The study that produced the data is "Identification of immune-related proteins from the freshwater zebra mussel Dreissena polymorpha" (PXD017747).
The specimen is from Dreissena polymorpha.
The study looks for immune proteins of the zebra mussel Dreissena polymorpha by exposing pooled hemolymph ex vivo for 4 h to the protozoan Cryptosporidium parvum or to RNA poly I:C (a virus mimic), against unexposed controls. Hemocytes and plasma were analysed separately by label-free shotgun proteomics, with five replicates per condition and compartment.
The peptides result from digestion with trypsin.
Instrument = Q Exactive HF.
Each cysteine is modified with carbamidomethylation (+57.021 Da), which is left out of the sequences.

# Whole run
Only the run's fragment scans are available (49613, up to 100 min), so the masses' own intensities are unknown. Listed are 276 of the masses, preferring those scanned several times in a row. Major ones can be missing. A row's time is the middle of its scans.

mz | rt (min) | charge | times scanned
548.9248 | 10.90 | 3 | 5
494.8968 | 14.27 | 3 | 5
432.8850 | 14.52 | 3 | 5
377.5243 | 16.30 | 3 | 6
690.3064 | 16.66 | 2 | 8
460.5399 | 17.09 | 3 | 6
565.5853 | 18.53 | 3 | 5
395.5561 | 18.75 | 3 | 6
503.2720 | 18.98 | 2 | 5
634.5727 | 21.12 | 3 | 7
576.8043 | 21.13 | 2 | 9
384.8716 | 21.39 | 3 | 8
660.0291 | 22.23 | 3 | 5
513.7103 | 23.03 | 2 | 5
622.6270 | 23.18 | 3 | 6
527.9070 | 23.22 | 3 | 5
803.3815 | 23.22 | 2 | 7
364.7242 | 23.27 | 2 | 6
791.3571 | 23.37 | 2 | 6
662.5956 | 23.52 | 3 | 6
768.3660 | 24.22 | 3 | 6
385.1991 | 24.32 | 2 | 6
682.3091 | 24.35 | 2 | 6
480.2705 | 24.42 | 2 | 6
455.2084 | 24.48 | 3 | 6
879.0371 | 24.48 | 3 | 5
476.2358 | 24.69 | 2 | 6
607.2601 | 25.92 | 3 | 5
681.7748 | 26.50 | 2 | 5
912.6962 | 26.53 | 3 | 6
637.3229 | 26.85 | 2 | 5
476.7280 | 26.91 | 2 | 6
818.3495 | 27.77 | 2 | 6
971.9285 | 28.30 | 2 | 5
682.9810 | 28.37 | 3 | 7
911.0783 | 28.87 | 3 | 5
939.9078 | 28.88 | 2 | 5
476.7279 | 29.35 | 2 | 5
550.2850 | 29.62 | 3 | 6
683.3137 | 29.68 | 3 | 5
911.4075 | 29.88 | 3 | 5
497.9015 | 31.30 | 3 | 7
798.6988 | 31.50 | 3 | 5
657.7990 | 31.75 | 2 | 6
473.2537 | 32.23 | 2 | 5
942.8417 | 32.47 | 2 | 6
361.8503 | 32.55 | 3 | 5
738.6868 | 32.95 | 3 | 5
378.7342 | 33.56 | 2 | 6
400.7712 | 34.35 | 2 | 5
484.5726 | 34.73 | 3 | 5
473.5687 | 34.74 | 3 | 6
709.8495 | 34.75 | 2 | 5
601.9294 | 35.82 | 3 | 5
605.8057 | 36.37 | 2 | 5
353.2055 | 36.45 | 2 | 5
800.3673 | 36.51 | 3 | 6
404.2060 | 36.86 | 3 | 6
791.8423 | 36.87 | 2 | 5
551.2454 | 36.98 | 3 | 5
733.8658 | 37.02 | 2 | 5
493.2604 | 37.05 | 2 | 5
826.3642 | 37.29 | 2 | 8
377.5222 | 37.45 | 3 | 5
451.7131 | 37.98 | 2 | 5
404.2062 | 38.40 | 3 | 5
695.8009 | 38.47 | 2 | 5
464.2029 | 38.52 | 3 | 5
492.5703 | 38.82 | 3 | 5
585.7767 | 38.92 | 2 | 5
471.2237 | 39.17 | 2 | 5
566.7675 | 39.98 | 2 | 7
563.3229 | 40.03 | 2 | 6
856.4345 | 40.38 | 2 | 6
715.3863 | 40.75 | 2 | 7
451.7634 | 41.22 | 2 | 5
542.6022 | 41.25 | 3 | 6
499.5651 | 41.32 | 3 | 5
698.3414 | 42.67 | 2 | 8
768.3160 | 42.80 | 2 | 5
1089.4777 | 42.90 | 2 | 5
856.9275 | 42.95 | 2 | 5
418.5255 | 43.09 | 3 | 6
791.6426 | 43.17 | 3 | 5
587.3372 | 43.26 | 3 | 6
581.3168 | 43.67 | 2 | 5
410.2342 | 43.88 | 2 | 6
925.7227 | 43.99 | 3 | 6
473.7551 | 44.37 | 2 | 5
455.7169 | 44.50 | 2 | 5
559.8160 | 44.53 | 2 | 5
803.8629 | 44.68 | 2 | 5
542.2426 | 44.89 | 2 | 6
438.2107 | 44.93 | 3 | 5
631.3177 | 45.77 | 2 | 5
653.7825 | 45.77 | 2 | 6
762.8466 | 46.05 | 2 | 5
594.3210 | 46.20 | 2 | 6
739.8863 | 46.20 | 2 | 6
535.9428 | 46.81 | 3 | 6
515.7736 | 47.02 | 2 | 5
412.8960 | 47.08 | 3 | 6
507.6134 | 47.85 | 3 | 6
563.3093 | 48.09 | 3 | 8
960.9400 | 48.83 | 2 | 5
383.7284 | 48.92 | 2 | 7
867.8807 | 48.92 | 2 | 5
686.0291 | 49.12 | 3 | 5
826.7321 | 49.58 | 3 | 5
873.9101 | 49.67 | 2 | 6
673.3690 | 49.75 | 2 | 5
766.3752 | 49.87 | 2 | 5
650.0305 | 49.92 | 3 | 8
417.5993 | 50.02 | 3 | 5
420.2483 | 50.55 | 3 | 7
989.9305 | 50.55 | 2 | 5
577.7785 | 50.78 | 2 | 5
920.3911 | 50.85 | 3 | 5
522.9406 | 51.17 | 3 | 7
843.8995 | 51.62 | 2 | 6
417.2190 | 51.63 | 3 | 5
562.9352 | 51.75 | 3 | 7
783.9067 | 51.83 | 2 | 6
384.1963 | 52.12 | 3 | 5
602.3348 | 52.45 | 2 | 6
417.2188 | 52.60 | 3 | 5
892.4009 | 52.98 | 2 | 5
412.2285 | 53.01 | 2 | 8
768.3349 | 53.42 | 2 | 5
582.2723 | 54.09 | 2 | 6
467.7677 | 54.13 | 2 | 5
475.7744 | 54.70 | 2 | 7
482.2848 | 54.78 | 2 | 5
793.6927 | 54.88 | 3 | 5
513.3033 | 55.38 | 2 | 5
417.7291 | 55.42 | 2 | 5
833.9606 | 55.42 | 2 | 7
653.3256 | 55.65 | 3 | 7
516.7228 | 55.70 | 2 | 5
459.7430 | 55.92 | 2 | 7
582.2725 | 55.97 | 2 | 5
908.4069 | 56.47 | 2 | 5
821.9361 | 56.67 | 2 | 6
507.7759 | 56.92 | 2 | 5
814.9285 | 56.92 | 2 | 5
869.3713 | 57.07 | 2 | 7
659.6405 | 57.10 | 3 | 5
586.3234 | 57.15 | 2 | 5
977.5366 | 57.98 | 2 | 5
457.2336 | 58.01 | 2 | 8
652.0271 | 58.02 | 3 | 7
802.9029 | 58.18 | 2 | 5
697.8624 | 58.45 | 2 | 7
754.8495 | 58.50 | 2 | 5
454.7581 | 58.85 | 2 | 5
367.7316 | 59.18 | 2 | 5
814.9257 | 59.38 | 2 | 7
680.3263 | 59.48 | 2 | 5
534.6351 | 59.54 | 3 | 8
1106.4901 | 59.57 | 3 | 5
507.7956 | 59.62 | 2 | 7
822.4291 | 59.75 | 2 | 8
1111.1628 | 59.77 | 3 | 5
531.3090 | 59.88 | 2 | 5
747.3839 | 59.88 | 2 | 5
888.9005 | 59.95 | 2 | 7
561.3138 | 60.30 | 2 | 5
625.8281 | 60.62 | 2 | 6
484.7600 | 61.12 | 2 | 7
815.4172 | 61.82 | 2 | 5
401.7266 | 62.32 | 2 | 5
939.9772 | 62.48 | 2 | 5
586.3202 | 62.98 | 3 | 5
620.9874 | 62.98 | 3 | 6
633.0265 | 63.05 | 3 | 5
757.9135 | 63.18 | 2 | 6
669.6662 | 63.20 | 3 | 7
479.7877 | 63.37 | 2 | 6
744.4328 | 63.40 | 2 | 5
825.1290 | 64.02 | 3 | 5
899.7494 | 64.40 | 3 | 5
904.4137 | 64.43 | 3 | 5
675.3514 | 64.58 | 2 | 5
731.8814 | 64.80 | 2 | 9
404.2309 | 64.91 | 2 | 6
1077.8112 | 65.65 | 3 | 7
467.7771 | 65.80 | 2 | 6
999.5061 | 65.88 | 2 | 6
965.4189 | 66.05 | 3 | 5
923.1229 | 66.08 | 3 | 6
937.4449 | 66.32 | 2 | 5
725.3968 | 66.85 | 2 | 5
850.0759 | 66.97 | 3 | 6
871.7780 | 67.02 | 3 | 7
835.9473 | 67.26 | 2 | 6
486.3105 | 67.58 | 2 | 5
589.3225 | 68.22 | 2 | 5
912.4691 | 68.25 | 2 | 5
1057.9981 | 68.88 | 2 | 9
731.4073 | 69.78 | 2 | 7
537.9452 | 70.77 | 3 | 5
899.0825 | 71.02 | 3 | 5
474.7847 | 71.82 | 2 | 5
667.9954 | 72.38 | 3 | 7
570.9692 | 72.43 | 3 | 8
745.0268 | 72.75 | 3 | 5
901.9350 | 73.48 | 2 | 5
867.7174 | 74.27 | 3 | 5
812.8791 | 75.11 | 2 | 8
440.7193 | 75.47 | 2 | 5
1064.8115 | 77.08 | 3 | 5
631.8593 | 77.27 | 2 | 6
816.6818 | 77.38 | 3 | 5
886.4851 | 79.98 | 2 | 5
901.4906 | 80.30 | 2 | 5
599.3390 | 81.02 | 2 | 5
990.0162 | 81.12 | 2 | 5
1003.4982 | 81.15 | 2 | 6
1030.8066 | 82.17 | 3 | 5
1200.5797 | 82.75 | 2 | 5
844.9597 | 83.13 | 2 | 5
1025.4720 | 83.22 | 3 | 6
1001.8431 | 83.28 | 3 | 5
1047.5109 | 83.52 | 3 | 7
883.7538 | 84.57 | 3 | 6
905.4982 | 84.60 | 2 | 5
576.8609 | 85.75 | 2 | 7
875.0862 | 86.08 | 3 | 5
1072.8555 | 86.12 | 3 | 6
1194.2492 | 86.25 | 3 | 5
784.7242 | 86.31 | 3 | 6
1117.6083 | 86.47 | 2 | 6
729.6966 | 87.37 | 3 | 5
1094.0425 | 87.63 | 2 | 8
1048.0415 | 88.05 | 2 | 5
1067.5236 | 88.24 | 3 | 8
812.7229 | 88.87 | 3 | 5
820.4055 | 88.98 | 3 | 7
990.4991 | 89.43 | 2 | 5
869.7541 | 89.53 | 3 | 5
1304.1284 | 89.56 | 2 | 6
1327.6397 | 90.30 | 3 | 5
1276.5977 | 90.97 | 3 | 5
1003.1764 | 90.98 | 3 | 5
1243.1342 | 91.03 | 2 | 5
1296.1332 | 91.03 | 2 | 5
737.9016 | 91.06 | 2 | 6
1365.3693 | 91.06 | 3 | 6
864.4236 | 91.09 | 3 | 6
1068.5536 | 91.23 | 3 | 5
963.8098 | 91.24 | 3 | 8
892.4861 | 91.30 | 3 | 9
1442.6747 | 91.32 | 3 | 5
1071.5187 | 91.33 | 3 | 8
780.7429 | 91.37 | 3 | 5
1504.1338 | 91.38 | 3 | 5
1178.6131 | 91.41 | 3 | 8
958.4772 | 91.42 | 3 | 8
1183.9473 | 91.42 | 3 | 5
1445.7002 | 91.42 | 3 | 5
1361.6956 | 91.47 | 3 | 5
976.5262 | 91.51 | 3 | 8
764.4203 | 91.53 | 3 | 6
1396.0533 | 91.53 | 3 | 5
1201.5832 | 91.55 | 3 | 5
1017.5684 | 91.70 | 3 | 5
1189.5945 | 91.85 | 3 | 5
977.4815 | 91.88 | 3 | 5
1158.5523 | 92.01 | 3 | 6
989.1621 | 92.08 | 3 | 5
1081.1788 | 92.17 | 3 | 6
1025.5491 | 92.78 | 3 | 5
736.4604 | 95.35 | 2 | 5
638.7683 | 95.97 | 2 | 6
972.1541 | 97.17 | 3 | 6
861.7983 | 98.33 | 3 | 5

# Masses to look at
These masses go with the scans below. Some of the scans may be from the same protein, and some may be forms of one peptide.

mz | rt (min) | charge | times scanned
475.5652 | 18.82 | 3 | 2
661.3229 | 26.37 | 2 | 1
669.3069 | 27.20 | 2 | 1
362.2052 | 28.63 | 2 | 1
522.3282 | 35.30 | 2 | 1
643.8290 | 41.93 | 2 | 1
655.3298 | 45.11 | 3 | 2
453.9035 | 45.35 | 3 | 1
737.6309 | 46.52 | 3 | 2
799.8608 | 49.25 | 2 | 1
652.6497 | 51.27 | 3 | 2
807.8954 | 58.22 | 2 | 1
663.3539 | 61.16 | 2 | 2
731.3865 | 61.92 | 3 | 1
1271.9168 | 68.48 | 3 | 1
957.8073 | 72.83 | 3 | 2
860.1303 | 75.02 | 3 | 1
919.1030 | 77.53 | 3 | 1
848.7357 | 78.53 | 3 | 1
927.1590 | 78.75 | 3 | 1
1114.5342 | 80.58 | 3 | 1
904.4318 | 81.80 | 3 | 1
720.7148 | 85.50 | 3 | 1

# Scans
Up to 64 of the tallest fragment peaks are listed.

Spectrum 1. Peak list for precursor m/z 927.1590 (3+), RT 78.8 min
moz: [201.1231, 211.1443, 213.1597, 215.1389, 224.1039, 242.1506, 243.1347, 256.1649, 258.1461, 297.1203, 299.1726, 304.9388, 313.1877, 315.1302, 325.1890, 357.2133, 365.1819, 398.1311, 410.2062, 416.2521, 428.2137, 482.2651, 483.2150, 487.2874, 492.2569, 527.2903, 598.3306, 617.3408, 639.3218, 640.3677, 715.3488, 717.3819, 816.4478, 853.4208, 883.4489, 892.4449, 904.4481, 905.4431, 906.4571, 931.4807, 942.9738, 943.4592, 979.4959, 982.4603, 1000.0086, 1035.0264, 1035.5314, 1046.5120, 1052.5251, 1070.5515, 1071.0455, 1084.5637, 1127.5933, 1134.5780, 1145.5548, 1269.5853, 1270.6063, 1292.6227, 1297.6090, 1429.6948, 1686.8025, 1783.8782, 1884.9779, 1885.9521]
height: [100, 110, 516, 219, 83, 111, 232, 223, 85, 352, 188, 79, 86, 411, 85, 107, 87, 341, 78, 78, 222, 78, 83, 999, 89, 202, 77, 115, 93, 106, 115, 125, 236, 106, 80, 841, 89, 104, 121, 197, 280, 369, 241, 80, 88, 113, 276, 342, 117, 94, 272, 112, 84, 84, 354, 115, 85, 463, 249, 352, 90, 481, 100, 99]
Rank 1: VLEGQLAAITPGSLHFVDDVTEPSGVK (confidence 99%)
Source protein: Calx-beta domain-containing protein (DPMN_033043, A0A9D4M330)
Annotation: 201.1231: int(SL), 213.1597: b2, 215.1389: int(IT), 242.1506: int(QL), 243.1347: int(LE), 256.1649: int(LAA), 258.1461: int(GSL), 297.1203: int(EGQ-H2O), 299.1726: int(GQL), 313.1877: int(QLA), 315.1302: int(EGQ), 357.2133: int(AAIT), 428.2137: int(LEGQ), 487.2874: y5, 492.2569: int(PGSLH), 527.2903: b5, 598.3306: y6-H2O, 639.3218: int(PGSLHF), 640.3677: b6, 715.3488: y13²⁺, 717.3819: y7, 816.4478: y8, 883.4489: y17-H2O²⁺, 892.4449: y17²⁺, 931.4807: y9, 942.9738: y18²⁺, 1035.0264: y20²⁺, 1035.5314: y20²⁺ iso1, 1046.5120: y10, 1070.5515: y21²⁺, 1145.5548: y11, 1292.6227: y12, 1429.6948: y13, 1686.8025: y16, 1783.8782: y17

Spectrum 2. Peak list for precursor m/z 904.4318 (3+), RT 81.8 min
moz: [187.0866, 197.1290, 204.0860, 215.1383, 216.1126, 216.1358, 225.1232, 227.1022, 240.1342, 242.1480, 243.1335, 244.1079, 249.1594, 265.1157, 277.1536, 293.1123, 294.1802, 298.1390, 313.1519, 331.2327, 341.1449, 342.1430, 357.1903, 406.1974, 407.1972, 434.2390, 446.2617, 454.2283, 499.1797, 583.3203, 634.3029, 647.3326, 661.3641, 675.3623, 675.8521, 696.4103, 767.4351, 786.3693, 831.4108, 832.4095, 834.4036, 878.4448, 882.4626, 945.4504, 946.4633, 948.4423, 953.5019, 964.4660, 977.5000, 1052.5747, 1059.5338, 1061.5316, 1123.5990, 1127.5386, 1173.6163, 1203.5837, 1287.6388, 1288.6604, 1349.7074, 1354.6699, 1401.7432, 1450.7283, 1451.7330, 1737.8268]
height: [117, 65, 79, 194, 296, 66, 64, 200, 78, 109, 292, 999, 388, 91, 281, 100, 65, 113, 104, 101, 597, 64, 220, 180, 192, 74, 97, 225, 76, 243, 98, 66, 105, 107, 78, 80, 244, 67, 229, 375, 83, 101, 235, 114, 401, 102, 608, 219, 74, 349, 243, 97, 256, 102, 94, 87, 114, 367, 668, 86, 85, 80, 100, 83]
Rank 1: GWLESTTAEGGGDTPEAVADALHDALK (confidence 99%)
Source protein: VWFA domain-containing protein (DPMN_101876, A0A9D4LI89)
Annotation: 215.1383: int(LE-CO), 216.1126: a2, 225.1232: int(LE-H2O), 227.1022: int(PE), 242.1480: int(AVA), 243.1335: int(LE), 244.1079: b2, 298.1390: int(PEA), 331.2327: y3, 357.1903: b3, 446.2617: y4, 583.3203: y5, 675.3623: y13²⁺, 696.4103: y6, 767.4351: y7, 831.4108: y17-H2O²⁺, 882.4626: y8, 953.5019: y9, 1052.5747: y10, 1123.5990: y11, 1349.7074: y13, 1450.7283: y14, 1451.7330: y14 iso1
Another precursor seems to contribute: YLEIDLINPSNMAVGR (2+), giving 277.1536: b2, 406.1974: b3, 634.3029: b5, 647.3326: y6, 945.4504: y9

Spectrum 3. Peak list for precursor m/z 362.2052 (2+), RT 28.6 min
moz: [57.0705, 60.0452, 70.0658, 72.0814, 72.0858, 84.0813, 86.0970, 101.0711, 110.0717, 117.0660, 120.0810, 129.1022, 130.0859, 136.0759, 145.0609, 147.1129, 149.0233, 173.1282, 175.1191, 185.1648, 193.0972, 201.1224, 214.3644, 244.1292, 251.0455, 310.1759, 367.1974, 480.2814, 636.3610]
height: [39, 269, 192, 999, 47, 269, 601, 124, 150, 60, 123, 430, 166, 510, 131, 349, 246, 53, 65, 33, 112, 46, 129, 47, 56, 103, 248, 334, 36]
Rank 1: SGVIGYK (confidence 99%)
Source protein: Calx-beta domain-containing protein (DPMN_033043, A0A9D4M330)
Annotation: 60.0452: a1, 72.0814: imm. V, 84.0813: imm. K-NH3, 86.0970: imm. L/I, 117.0660: a2, 129.1022: y1-H2O, 130.0859: y1-NH3, 136.0759: imm. Y, 145.0609: b2, 147.1129: y1, 244.1292: b3, 310.1759: y2, 367.1974: y3, 480.2814: y4

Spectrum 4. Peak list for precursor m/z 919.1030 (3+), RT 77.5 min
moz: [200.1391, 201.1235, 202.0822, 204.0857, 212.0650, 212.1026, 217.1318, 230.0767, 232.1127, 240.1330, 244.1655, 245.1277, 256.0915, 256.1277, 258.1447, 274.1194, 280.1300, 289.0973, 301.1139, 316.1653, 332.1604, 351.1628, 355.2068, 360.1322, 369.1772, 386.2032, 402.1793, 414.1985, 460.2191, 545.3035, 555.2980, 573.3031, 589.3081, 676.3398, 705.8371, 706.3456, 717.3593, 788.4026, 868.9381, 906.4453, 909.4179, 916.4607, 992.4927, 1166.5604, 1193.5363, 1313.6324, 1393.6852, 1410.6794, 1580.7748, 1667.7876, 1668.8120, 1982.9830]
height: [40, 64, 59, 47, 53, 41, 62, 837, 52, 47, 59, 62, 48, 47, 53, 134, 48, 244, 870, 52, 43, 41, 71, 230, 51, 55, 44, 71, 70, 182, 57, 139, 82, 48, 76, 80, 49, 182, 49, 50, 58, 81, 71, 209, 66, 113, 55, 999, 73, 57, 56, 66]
Rank 1: DNAICQAPAFSGLPFSYQAQSFHAK (confidence 99%)
Source protein: Calx-beta domain-containing protein (DPMN_033043, A0A9D4M330)
Annotation: 200.1391: y2-H2O, 201.1235: y2-NH3, 202.0822: a2, 212.0650: b2-H2O, 217.1318: int(PF-CO), 230.0767: b2, 240.1330: int(APA), 245.1277: int(PF), 258.1447: int(SGL), 274.1194: int(IC), 289.0973: int(CQ), 301.1139: b3, 316.1653: int(PAF), 332.1604: int(PFS), 355.2068: y3, 360.1322: int(CQA), 386.2032: a4, 402.1793: int(ICQ), 414.1985: b4, 460.2191: int(PAFSG), 573.3031: int(PAFSGL), 589.3081: y5, 705.8371: y12²⁺, 717.3593: y6, 788.4026: y7, 916.4607: y8, 1166.5604: y10, 1313.6324: y11, 1410.6794: y12, 1580.7748: y14, 1667.7876: y15, 1982.9830: y18

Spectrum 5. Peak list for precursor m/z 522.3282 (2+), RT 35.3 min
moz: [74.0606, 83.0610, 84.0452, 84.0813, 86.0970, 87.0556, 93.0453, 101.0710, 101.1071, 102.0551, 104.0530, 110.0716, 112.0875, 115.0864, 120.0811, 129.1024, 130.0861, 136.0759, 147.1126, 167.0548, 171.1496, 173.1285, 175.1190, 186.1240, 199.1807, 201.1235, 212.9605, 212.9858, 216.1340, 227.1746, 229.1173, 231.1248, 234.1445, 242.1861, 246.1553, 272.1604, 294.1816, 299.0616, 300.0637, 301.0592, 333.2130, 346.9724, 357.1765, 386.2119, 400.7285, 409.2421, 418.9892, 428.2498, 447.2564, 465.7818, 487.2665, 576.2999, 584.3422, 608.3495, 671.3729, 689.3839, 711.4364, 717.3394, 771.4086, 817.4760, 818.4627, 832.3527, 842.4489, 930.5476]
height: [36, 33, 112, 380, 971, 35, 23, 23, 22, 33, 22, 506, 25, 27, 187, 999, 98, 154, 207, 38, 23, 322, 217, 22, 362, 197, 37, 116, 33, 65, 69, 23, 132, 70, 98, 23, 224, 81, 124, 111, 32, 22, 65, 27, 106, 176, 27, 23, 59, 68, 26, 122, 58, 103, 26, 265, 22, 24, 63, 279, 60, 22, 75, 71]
Rank 1: LLKLENVSK (confidence 99%)
Source protein: C1q domain-containing protein (DPMN_045756, A0A9D4D6K5)
Annotation: 84.0452: imm. E-H2O, 84.0813: imm. K-NH3, 86.0970: imm. L/I, 87.0556: imm. N, 101.1071: imm. K, 102.0551: imm. E, 129.1024: y1-H2O, 130.0861: y1-NH3, 147.1126: y1, 199.1807: a2, 216.1340: y2-H2O, 227.1746: b2, 234.1445: y2, 333.2130: y3, 357.1765: int(LEN), 400.7285: y7-NH3²⁺, 409.2421: y7²⁺, 447.2564: y4, 465.7818: y8²⁺, 576.2999: y5, 671.3729: y6-H2O, 689.3839: y6, 711.4364: b6, 817.4760: y7

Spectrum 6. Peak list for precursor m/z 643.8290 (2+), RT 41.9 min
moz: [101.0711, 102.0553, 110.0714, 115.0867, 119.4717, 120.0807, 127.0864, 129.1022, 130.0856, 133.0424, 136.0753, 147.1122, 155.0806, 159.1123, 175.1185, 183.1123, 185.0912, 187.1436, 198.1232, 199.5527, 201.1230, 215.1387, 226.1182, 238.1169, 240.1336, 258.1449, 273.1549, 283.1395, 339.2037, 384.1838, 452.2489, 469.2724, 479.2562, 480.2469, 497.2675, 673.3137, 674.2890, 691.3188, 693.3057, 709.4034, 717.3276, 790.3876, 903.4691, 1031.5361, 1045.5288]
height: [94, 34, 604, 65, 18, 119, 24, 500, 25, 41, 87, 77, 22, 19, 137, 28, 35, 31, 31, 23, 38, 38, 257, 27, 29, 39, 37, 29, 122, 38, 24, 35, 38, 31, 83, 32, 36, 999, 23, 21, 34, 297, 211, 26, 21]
Rank 1: TGPQLVPSATCR (confidence 90%)
Source protein: Calx-beta domain-containing protein (DPMN_033043, A0A9D4M330)
Annotation: 101.0711: imm. Q, 127.0864: int(GP-CO), 133.0424: imm. C(cam), 155.0806: int(GP), 175.1185: y1, 185.0912: int(PS), 198.1232: int(PQ-CO), 226.1182: int(PQ), 238.1169: b3-H2O, 283.1395: int(GPQ), 339.2037: int(PQL), 384.1838: b4, 469.2724: a5, 479.2562: b5-H2O, 480.2469: b5-NH3, 497.2675: b5, 673.3137: y6-H2O, 674.2890: y6-NH3, 691.3188: y6, 790.3876: y7, 903.4691: y8, 1031.5361: y9

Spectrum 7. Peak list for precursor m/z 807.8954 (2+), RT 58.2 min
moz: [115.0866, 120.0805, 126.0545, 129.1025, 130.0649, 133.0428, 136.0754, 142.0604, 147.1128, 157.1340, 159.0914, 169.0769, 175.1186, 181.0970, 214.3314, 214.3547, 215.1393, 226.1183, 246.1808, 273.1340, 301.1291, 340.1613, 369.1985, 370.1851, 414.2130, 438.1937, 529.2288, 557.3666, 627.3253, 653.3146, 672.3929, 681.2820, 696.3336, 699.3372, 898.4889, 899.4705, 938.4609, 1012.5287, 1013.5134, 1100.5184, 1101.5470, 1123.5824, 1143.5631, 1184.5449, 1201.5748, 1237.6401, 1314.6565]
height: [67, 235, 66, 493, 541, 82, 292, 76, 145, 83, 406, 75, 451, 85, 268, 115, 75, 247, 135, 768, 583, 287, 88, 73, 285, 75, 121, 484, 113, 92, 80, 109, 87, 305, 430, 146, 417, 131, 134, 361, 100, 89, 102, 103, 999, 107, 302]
Rank 1: NWITSNSLGLCGHR (confidence 99%)
Source protein: Protein disulfide-isomerase (DPMN_114495, A0A9D4QRL5)
Annotation: 133.0428: imm. C(cam), 159.0914: imm. W, 175.1186: y1, 215.1393: int(IT), 273.1340: a2, 301.1291: b2, 369.1985: y3, 414.2130: b3, 529.2288: y4, 699.3372: y6, 1100.5184: y10, 1184.5449: y11-NH3, 1201.5748: y11, 1314.6565: y12

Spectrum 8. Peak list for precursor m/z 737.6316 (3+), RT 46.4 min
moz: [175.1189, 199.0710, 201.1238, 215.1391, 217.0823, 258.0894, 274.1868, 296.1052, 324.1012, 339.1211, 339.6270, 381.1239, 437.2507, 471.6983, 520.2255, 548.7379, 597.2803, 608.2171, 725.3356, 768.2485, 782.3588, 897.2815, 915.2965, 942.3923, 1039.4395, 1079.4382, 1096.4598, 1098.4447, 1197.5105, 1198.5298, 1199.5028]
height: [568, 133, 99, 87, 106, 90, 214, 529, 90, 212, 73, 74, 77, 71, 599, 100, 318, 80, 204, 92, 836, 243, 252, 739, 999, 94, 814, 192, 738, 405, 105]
Rank 1: CYGTGCSEVTGPCGQCYVR (confidence 75%)
Annotation: 175.1189: y1, 199.0710: int(SE-H2O), 201.1238: int(VT), 217.0823: int(SE), 258.0894: int(PC), 274.1868: y2, 296.1052: a2, 324.1012: b2, 381.1239: b3, 437.2507: y3, 471.6983: y7²⁺, 520.2255: y8²⁺, 548.7379: y9²⁺, 597.2803: y4, 725.3356: y5, 768.2485: b7-H2O, 782.3588: y6, 897.2815: b8-H2O, 915.2965: b8, 942.3923: y7, 1039.4395: y8, 1079.4382: y9-NH3, 1096.4598: y9, 1197.5105: y10

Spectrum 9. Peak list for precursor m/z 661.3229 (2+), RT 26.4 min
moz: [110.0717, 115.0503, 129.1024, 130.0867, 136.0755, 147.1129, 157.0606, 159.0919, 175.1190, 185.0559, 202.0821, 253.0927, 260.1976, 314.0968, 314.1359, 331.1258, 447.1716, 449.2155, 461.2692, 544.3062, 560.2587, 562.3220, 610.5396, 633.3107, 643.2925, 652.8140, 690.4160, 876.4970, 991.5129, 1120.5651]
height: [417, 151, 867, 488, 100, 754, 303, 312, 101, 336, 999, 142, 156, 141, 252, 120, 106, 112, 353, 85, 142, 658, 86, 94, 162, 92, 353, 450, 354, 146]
Rank 1: SNEDCK(me)ISNIK (confidence 85%)
Source protein: C-type lectin domain-containing protein (DPMN_100978, A0A9D4LHW8)
Annotation: 129.1024: y1-H2O, 130.0867: y1-NH3, 147.1129: y1, 185.0559: b2-NH3, 202.0821: b2, 260.1976: y2, 314.0968: b3-NH3, 331.1258: b3, 461.2692: y4, 652.8140: parent-NH3²⁺, 876.4970: y7, 991.5129: y8, 1120.5651: y9

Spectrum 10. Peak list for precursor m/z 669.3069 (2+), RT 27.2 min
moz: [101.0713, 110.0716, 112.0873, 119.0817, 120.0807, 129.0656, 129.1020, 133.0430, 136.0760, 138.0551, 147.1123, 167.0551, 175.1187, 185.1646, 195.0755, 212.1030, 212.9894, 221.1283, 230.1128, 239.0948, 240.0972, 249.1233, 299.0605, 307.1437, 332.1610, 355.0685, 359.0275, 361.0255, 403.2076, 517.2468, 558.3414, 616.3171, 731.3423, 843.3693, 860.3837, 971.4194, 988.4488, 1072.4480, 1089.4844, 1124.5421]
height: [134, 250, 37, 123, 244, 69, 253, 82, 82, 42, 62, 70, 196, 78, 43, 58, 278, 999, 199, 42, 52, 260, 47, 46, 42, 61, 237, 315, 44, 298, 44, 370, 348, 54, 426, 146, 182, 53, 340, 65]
Rank 1: TFTQEDVNNNR (confidence 99%)
Source protein: Calx-beta domain-containing protein (DPMN_033043, A0A9D4M330)
Annotation: 101.0713: imm. Q, 112.0873: imm. R-NH3, 120.0807: imm. F, 175.1187: y1, 212.1030: int(TQ-H2O), 221.1283: a2, 230.1128: int(TQ), 249.1233: b2, 332.1610: b3-H2O, 403.2076: y3, 517.2468: y4, 616.3171: y5, 731.3423: y6, 860.3837: y7, 971.4194: y8-NH3, 988.4488: y8, 1089.4844: y9

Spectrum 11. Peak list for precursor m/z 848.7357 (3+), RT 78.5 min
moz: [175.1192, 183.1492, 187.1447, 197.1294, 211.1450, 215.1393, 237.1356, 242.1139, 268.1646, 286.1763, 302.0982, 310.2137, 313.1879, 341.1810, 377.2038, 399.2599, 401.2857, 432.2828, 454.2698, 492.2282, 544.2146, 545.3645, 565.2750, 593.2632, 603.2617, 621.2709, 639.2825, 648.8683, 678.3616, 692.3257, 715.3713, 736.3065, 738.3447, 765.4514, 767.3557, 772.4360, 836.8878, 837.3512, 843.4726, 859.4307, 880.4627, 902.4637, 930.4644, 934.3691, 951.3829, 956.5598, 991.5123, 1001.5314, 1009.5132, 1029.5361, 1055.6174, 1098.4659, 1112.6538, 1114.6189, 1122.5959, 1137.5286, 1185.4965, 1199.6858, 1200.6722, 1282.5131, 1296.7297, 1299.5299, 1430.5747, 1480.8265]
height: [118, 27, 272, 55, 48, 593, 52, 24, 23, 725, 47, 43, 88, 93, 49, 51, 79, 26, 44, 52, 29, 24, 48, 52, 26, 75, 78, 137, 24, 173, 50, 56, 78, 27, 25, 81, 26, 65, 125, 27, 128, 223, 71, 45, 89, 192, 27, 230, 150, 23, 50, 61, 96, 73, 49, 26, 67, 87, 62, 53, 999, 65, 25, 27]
Rank 1: KYDADVPLVLMNSFNTDEDTEK (confidence 99%)
Source protein: UTP--glucose-1-phosphate uridylyltransferase (DPMN_088447, A0A9D4QXW2)
Annotation: 302.0982: int(DAD), 310.2137: int(VPL), 377.2038: y3, 492.2282: y4, 593.2632: b5, 603.2617: y5-H2O, 621.2709: y5, 692.3257: b6, 736.3065: y6, 837.3512: y7, 902.4637: b8, 934.3691: y8-NH3, 951.3829: y8, 1001.5314: b9, 1098.4659: y9, 1114.6189: b10, 1185.4965: y10, 1282.5131: y11-NH3, 1299.5299: y11, 1430.5747: y12

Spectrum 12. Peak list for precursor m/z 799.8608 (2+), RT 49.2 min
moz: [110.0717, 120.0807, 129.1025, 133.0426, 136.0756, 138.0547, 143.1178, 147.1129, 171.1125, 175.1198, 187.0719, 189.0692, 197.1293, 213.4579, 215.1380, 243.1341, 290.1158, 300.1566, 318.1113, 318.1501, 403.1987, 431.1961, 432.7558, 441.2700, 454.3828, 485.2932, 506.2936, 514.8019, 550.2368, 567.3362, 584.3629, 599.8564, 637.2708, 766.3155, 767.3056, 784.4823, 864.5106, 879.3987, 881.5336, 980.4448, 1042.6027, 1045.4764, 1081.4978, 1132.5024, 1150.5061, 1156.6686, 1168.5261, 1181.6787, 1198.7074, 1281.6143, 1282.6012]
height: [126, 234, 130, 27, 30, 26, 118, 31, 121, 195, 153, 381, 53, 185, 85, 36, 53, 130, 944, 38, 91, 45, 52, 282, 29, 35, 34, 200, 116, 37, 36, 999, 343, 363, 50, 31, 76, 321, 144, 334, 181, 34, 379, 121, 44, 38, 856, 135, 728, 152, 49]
Rank 1: MGEISTTLESCTNR (confidence 99%)
Source protein: C1q domain-containing protein (DPMN_045756, A0A9D4D6K5)
Annotation: 133.0426: imm. C(cam), 175.1198: y1, 187.0719: int(GE), 189.0692: b2, 197.1293: int(TL-H2O), 215.1380: int(TL), 243.1341: int(EI), 290.1158: a3, 300.1566: int(GEI), 318.1113: b3, 403.1987: a4, 431.1961: b4, 550.2368: y4, 637.2708: y5, 766.3155: y6, 879.3987: y7, 980.4448: y8, 1081.4978: y9, 1150.5061: y10-H2O, 1168.5261: y10, 1281.6143: y11

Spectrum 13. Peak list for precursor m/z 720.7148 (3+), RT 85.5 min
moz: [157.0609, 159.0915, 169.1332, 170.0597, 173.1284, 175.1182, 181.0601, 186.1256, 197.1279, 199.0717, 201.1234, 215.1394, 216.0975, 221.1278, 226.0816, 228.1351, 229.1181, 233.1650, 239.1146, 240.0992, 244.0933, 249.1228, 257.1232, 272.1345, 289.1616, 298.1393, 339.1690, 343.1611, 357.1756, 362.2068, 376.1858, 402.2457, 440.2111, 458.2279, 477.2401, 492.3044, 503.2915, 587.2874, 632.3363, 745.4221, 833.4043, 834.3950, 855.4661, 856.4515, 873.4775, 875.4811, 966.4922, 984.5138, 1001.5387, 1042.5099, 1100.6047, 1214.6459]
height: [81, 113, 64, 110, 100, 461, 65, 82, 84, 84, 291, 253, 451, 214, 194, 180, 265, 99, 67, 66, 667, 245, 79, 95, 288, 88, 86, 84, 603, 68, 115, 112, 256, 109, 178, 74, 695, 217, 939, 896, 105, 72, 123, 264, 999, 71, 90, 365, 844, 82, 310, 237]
Rank 1: NELTFLDLNVQQIETLNR (confidence 99%)
Source protein: UTP--glucose-1-phosphate uridylyltransferase (DPMN_088447, A0A9D4QXW2)
Annotation: 175.1182: y1, 197.1279: int(LT-H2O), 201.1234: int(LD-CO), 215.1394: int(LT), 216.0975: a2, 221.1278: int(TF-CO), 226.0816: b2-H2O, 228.1351: int(LN), 229.1181: int(LD), 244.0933: b2, 249.1228: int(TF), 257.1232: int(QQ), 272.1345: y2-NH3, 289.1616: y2, 339.1690: b3-H2O, 343.1611: int(DLN), 357.1756: b3, 362.2068: int(LTF), 376.1858: int(FLD), 402.2457: y3, 440.2111: b4-H2O, 458.2279: b4, 503.2915: y4, 587.2874: b5-H2O, 632.3363: y5, 745.4221: y6, 833.4043: b7, 855.4661: y7-H2O, 856.4515: y7-NH3, 873.4775: y7, 984.5138: y8-NH3, 1001.5387: y8, 1042.5099: b9-H2O, 1100.6047: y9, 1214.6459: y10

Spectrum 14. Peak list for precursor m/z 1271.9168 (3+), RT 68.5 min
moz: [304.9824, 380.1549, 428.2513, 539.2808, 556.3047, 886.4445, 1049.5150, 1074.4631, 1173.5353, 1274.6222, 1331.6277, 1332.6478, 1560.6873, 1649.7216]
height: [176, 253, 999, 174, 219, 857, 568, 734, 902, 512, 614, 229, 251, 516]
Rank 1: VFICTGSDGHVPTYDPTGSVYNNGPQYGCIQPSPK as its M+1 isotope (confidence 55%); else VFICTGSDGHVPTYDPTGSVYNN(deam)GPQYGCIQPSPK (confidence 25%); else VFICTGSDGHVPTYDPTGSVYN(deam)NGPQYGCIQPSPK (confidence 5%)
Deamidation and a 13C precursor both add about 1 Da.
Source protein: Calx-beta domain-containing protein (DPMN_033043, A0A9D4M330)
Annotation, assuming the first: 428.2513: y4, 539.2808: y5-NH3, 556.3047: y5, 886.4445: y8, 1049.5150: y9, 1074.4631: b10, 1173.5353: b11, 1274.6222: y11, 1331.6277: y12, 1649.7216: b15

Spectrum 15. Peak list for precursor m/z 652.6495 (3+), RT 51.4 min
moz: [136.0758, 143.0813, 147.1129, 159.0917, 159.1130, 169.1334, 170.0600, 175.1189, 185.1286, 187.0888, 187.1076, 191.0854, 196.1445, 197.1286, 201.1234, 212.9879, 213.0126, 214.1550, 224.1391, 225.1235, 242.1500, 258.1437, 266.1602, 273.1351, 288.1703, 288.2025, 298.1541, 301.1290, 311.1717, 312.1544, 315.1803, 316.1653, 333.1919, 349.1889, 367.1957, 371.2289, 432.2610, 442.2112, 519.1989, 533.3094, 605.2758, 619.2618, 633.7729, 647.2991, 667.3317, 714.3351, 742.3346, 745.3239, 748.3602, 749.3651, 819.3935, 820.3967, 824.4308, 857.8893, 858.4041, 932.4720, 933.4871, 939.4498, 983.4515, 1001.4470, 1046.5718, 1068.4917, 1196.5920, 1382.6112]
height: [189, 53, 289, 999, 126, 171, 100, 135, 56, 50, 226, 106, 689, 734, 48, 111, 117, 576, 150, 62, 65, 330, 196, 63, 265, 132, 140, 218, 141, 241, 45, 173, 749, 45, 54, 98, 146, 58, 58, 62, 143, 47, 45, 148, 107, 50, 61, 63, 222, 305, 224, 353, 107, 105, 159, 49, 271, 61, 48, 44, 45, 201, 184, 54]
Rank 1: QISMYHKEDGSFTVWK (confidence 75%)
Annotation: 136.0758: imm. Y, 147.1129: y1, 159.0917: imm. W, 201.1234: int(IS), 214.1550: a2, 224.1391: b2-H2O, 225.1235: b2-NH3, 242.1500: b2, 258.1437: int(KE), 266.1602: int(HK), 273.1351: int(YH-CO), 301.1290: int(YH), 311.1717: b3-H2O, 312.1544: b3-NH3, 315.1803: y2-H2O, 316.1653: y2-NH3, 333.1919: y2, 432.2610: y3, 442.2112: b4-H2O, 519.1989: int(SMYH), 533.3094: y4, 605.2758: b5-H2O, 667.3317: y11²⁺, 742.3346: b6-H2O, 824.4308: y7, 857.8893: y14²⁺, 939.4498: y8, 1068.4917: y9, 1196.5920: y10

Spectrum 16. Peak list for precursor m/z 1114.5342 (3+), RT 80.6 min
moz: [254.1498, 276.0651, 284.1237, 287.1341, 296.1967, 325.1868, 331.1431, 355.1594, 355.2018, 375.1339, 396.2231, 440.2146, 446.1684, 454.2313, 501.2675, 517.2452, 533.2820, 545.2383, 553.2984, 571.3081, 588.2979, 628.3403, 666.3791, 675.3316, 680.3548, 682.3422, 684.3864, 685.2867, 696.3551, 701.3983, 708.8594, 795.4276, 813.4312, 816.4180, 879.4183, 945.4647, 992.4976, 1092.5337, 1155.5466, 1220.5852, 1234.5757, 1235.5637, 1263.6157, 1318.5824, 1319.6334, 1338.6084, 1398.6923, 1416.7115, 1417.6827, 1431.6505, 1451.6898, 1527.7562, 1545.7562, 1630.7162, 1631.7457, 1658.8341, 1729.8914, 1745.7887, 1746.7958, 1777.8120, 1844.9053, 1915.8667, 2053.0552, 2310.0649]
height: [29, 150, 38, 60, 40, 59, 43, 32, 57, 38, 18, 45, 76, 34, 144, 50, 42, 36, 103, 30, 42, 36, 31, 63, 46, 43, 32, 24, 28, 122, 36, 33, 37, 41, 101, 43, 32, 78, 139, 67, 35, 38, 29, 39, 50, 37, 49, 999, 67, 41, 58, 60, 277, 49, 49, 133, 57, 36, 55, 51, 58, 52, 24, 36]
Rank 1: GLCDVGTITIPVQAHFGSTDDYIGFSSPADAK as its M+2 isotope (confidence 90%)
Source protein: Dienelactone hydrolase domain-containing protein (DPMN_183205, A0A9D4DHS5)
Annotation: 284.1237: int(PAD), 325.1868: int(PVQ), 331.1431: b3, 355.1594: int(PADA), 375.1339: int(CDV), 396.2231: int(PVQA), 440.2146: y9²⁺, 446.1684: b4, 501.2675: y5, 517.2452: a5, 533.2820: int(PVQAH), 545.2383: b5, 588.2979: y6, 675.3316: y7, 680.3548: int(PVQAHF), 685.2867: b7-H2O, 879.4183: y9, 992.4976: y10, 1545.7562: b15-NH3, 1630.7162: y16, 1777.8120: y17, 2310.0649: y22

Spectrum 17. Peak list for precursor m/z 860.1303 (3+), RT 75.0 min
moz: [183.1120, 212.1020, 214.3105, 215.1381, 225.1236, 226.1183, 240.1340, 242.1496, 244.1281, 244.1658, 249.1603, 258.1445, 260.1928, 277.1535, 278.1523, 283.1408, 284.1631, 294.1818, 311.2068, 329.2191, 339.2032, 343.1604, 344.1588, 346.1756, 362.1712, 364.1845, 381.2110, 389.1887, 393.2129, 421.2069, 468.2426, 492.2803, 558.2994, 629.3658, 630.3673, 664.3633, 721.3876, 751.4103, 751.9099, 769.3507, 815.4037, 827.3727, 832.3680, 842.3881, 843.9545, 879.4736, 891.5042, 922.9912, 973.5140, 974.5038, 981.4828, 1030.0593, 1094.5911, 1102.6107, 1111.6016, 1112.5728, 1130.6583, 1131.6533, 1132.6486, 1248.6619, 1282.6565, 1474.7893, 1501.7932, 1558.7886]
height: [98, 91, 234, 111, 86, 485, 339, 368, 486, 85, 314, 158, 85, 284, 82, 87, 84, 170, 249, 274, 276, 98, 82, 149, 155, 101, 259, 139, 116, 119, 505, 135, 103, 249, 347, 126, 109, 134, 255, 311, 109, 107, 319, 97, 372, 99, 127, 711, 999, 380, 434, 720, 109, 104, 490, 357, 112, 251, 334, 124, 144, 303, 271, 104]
Rank 1: VGSLYLTSAGQPRPVSMLGPVSSFK (confidence 99%)
Source protein: Calx-beta domain-containing protein (DPMN_033043, A0A9D4M330)
Annotation: 215.1381: int(LT), 226.1183: b3-H2O, 240.1340: int(GSL-H2O), 244.1281: b3, 258.1445: int(GSL), 277.1535: y2-NH3, 283.1408: int(GQP), 284.1631: y5²⁺, 294.1818: y2, 339.2032: b4-H2O, 344.1588: int(SAGQ), 364.1845: y3-NH3, 381.2110: y3, 389.1887: int(SMLG), 421.2069: int(GSLY), 468.2426: y4, 664.3633: y6, 721.3876: y7, 751.4103: y14²⁺, 843.9545: y16²⁺, 879.4736: y17²⁺, 922.9912: y18²⁺, 973.5140: y19²⁺, 1030.0593: y20²⁺, 1111.6016: y21²⁺, 1248.6619: y12, 1501.7932: y14

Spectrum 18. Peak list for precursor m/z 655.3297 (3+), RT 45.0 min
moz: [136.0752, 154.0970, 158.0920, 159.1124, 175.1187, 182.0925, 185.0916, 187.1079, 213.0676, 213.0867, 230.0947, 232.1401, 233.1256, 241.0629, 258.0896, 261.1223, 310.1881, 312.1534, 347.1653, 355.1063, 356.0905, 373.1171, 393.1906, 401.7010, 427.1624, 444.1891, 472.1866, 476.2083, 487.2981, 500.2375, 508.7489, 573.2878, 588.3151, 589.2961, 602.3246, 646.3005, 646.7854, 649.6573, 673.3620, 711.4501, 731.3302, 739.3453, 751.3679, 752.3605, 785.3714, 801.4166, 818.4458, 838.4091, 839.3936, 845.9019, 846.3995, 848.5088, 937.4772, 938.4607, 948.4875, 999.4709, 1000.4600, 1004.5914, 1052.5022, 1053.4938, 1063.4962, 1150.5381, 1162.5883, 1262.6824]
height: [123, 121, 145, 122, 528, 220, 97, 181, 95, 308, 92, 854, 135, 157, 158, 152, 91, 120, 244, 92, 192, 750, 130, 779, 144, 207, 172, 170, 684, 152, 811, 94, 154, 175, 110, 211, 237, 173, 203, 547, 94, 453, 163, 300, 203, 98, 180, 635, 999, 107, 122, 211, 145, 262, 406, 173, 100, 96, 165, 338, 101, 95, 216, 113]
Rank 1: RYNRPDVDFQADVGGVR (confidence 75%)
Annotation: 136.0752: imm. Y, 158.0920: y1-NH3, 175.1187: y1, 312.1534: int(PDV), 393.1906: b6-NH3²⁺, 401.7010: b6²⁺, 487.2981: y5, 500.2375: b8-NH3²⁺, 508.7489: b8²⁺, 573.2878: b4-NH3, 602.3246: y6, 649.6573: parent-NH3³⁺, 673.3620: y7, 739.3453: b12²⁺, 785.3714: b6-NH3, 801.4166: y8, 845.9019: b15²⁺, 846.3995: b15²⁺ iso1, 948.4875: y9, 999.4709: b8-NH3, 1162.5883: y11

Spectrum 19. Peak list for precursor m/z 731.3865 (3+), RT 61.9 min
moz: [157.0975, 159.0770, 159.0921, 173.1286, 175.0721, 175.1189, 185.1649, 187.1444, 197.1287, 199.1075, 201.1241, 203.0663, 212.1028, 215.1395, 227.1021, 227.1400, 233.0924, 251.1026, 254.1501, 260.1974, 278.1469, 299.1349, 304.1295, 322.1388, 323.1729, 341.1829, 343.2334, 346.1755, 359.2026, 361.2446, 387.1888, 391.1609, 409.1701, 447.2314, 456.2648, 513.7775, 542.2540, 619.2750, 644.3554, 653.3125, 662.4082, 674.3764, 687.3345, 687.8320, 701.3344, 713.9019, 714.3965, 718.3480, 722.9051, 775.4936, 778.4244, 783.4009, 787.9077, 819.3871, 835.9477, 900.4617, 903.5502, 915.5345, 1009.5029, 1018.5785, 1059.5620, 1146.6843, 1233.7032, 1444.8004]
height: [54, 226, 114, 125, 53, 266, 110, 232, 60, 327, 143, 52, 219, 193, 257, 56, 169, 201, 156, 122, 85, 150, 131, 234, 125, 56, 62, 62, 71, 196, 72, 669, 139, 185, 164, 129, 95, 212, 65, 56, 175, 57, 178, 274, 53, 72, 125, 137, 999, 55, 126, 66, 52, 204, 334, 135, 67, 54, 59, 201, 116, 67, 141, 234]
Rank 1: SAYSIPEPNSKDQISTLTLK (confidence 99%)
Source protein: Calx-beta domain-containing protein (DPMN_033043, A0A9D4M330)
Annotation: 159.0770: b2, 173.1286: int(SI-CO), 187.1444: int(TL-CO), 197.1287: int(TL-H2O), 199.1075: int(PE-CO), 201.1241: int(SI), 212.1028: int(PN), 215.1395: int(TL), 227.1021: int(PE), 233.0924: int(YS-H2O), 251.1026: int(YS), 260.1974: y2, 299.1349: int(PNS), 304.1295: b3-H2O, 322.1388: b3, 343.2334: y3-H2O, 361.2446: y3, 391.1609: b4-H2O, 409.1701: b4, 542.2540: int(PNSKD), 662.4082: y6, 674.3764: y12²⁺, 713.9019: y13-H2O²⁺, 714.3965: y13-NH3²⁺, 722.9051: y13²⁺, 775.4936: y7, 778.4244: y14-H2O²⁺, 835.9477: y15²⁺, 903.5502: y8, 1018.5785: y9, 1146.6843: y10, 1233.7032: y11, 1444.8004: y13

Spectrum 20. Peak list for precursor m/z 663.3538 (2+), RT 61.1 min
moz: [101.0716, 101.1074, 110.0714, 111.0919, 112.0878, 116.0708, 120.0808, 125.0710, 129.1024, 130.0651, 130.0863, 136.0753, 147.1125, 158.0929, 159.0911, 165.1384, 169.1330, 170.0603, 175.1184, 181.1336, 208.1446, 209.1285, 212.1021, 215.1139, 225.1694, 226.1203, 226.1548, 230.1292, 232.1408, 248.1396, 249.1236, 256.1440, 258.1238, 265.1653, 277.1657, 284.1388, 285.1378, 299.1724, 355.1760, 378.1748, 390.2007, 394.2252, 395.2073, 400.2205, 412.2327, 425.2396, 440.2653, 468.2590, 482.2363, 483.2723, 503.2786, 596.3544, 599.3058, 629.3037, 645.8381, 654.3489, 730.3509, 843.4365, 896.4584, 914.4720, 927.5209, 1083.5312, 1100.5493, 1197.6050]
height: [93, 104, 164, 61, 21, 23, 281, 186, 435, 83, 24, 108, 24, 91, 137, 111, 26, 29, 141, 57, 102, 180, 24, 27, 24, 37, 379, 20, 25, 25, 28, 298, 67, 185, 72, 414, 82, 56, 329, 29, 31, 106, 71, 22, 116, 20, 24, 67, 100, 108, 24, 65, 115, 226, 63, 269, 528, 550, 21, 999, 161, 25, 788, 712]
Rank 1: no peptide assigned

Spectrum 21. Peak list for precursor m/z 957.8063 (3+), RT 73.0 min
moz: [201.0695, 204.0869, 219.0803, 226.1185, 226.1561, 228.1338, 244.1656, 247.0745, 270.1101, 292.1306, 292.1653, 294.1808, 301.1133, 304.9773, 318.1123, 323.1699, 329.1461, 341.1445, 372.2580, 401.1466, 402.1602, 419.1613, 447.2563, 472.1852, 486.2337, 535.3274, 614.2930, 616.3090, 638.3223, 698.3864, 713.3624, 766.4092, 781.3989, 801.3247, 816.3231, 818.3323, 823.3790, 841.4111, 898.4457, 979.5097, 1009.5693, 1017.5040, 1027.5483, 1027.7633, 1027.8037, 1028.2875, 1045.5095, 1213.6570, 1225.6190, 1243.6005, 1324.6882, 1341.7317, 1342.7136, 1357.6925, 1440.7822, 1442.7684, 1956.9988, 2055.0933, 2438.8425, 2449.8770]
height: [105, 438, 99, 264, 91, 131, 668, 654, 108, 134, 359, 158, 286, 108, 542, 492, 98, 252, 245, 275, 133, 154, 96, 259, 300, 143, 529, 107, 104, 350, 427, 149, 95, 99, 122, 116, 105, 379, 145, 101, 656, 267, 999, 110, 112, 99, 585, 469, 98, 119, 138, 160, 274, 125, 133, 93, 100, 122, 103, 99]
Rank 1: MDATANDVPPQYQVQGFPTIYYKPK (confidence 99%)
Source protein: Protein disulfide-isomerase (DPMN_114495, A0A9D4QRL5)
Annotation: 219.0803: a2, 226.1185: int(PQ), 226.1561: y2-H2O, 228.1338: int(QV), 244.1656: y2, 247.0745: b2, 292.1306: int(QY), 292.1653: int(YK), 294.1808: int(VPP), 301.1133: int(AND), 318.1123: b3, 323.1699: int(PPQ), 329.1461: int(NDV), 372.2580: y3, 401.1466: b4-H2O, 402.1602: int(TAND), 419.1613: b4, 472.1852: b5-H2O, 486.2337: int(PPQY), 535.3274: y4, 614.2930: int(PPQYQ), 616.3090: int(PQYQV), 638.3223: int(PTIYY), 698.3864: y5, 713.3624: int(PPQYQV), 766.4092: int(PTIYYK), 818.3323: b8, 1009.5693: y8, 1027.5483: y17²⁺, 1213.6570: y10, 1324.6882: y11-NH3, 1341.7317: y11, 1440.7822: y12, 1956.9988: y16

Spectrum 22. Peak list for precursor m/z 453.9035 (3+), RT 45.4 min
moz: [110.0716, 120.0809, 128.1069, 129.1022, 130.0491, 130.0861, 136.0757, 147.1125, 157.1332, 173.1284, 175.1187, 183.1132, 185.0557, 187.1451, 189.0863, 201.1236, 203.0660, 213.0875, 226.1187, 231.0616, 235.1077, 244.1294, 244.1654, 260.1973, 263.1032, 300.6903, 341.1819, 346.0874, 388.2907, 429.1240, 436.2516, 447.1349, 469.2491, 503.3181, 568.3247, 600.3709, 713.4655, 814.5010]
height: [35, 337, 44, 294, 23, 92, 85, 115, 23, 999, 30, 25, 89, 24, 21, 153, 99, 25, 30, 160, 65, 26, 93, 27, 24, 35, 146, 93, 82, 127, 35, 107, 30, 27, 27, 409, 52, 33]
Rank 1: SIDDDTLPDKLK (confidence 99%)
Source protein: Calx-beta domain-containing protein (DPMN_033043, A0A9D4M330)
Annotation: 129.1022: y1-H2O, 130.0861: y1-NH3, 147.1125: y1, 173.1284: a2, 183.1132: b2-H2O, 201.1236: b2, 203.0660: int(DD-CO), 213.0875: int(PD), 231.0616: int(DD), 244.1294: int(DK), 260.1973: y2, 300.6903: y5²⁺, 341.1819: int(PDK), 346.0874: int(DDD), 388.2907: y3, 447.1349: int(DDDT), 503.3181: y4, 600.3709: y5, 814.5010: y7

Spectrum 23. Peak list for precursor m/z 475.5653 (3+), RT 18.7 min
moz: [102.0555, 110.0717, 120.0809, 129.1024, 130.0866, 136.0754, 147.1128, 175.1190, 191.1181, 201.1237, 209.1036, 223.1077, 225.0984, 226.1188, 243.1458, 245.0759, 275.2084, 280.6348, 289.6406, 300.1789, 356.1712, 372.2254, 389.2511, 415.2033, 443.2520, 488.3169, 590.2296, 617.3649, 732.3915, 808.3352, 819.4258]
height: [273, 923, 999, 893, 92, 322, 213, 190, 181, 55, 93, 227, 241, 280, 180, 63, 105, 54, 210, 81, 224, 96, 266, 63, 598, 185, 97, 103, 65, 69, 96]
Rank 1: FAHSYSDEVNKK (confidence 99%)
Source protein: Protein disulfide-isomerase (DPMN_114495, A0A9D4QRL5)
Annotation: 102.0555: imm. E, 110.0717: imm. H, 120.0809: imm. F, 129.1024: y1-H2O, 130.0866: y1-NH3, 136.0754: imm. Y, 147.1128: y1, 191.1181: a2, 209.1036: int(AH), 225.0984: int(HS), 243.1458: int(NK), 245.0759: int(DE), 275.2084: y2, 300.1789: y5-H2O²⁺, 356.1712: b3, 372.2254: y3-NH3, 389.2511: y3, 488.3169: y4, 617.3649: y5, 732.3915: y6, 808.3352: b7, 819.4258: y7

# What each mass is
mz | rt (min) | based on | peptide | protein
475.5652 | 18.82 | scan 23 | FAHSYSDEVNKK | Protein disulfide-isomerase (A0A9D4QRL5)
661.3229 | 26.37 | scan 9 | SNEDCK(me)ISNIK | C-type lectin domain-containing protein (A0A9D4LHW8)
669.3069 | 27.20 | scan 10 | TFTQEDVNNNR | Calx-beta domain-containing protein (A0A9D4M330)
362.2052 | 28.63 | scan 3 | SGVIGYK | Calx-beta domain-containing protein (A0A9D4M330)
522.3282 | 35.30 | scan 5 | LLKLENVSK | C1q domain-containing protein (A0A9D4D6K5)
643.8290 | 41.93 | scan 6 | TGPQLVPSATCR | Calx-beta domain-containing protein (A0A9D4M330)
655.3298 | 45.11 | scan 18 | RYNRPDVDFQADVGGVR (uncertain) | -
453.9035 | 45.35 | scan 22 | SIDDDTLPDKLK | Calx-beta domain-containing protein (A0A9D4M330)
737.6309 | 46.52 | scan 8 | CYGTGCSEVTGPCGQCYVR (uncertain) | -
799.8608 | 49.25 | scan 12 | MGEISTTLESCTNR | C1q domain-containing protein (A0A9D4D6K5)
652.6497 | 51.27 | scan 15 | QISMYHKEDGSFTVWK (uncertain) | -
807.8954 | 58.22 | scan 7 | NWITSNSLGLCGHR | Protein disulfide-isomerase (A0A9D4QRL5)
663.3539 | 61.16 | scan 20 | not assigned | -
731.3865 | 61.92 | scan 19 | SAYSIPEPNSKDQISTLTLK | Calx-beta domain-containing protein (A0A9D4M330)
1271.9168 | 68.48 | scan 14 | VFICTGSDGHVPTYDPTGSVYNNGPQYGCIQPSPK as its M+1 isotope (uncertain) | Calx-beta domain-containing protein (A0A9D4M330)
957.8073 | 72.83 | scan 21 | MDATANDVPPQYQVQGFPTIYYKPK | Protein disulfide-isomerase (A0A9D4QRL5)
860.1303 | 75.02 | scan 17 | VGSLYLTSAGQPRPVSMLGPVSSFK | Calx-beta domain-containing protein (A0A9D4M330)
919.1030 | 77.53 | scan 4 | DNAICQAPAFSGLPFSYQAQSFHAK | Calx-beta domain-containing protein (A0A9D4M330)
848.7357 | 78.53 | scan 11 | KYDADVPLVLMNSFNTDEDTEK | UTP--glucose-1-phosphate uridylyltransferase (A0A9D4QXW2)
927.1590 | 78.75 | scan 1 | VLEGQLAAITPGSLHFVDDVTEPSGVK | Calx-beta domain-containing protein (A0A9D4M330)
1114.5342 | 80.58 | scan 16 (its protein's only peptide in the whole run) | GLCDVGTITIPVQAHFGSTDDYIGFSSPADAK as its M+2 isotope | Dienelactone hydrolase domain-containing protein (A0A9D4DHS5) (rests on one peptide)
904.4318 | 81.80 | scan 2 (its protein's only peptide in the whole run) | GWLESTTAEGGGDTPEAVADALHDALK | VWFA domain-containing protein (A0A9D4LI89) (rests on one peptide)
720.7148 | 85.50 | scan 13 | NELTFLDLNVQQIETLNR | UTP--glucose-1-phosphate uridylyltransferase (A0A9D4QXW2)

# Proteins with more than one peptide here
- Scans 1, 3, 4, 6, 10, 14, 17, 19 and 22: 9 peptides of Calx-beta domain-containing protein (DPMN_033043, A0A9D4M330). These scans cover residues 233-239, 429-455, 481-491, 656-667, 1060-1084, 1408-1419, 1984-2003, 2232-2256 and 2652-2686 of its 2932 residues.
- Scans 5 and 12: 2 peptides of C1q domain-containing protein (DPMN_045756, A0A9D4D6K5). These scans cover residues 49-71 of its 175 residues.
- Scans 7, 21 and 23: 3 peptides of Protein disulfide-isomerase (DPMN_114495, A0A9D4QRL5). These scans cover residues 175-186, 223-236 and 419-443 of its 488 residues.
- Scans 11 and 13: 2 peptides of UTP--glucose-1-phosphate uridylyltransferase (DPMN_088447, A0A9D4QXW2). These scans cover residues 134-173 of its 603 residues.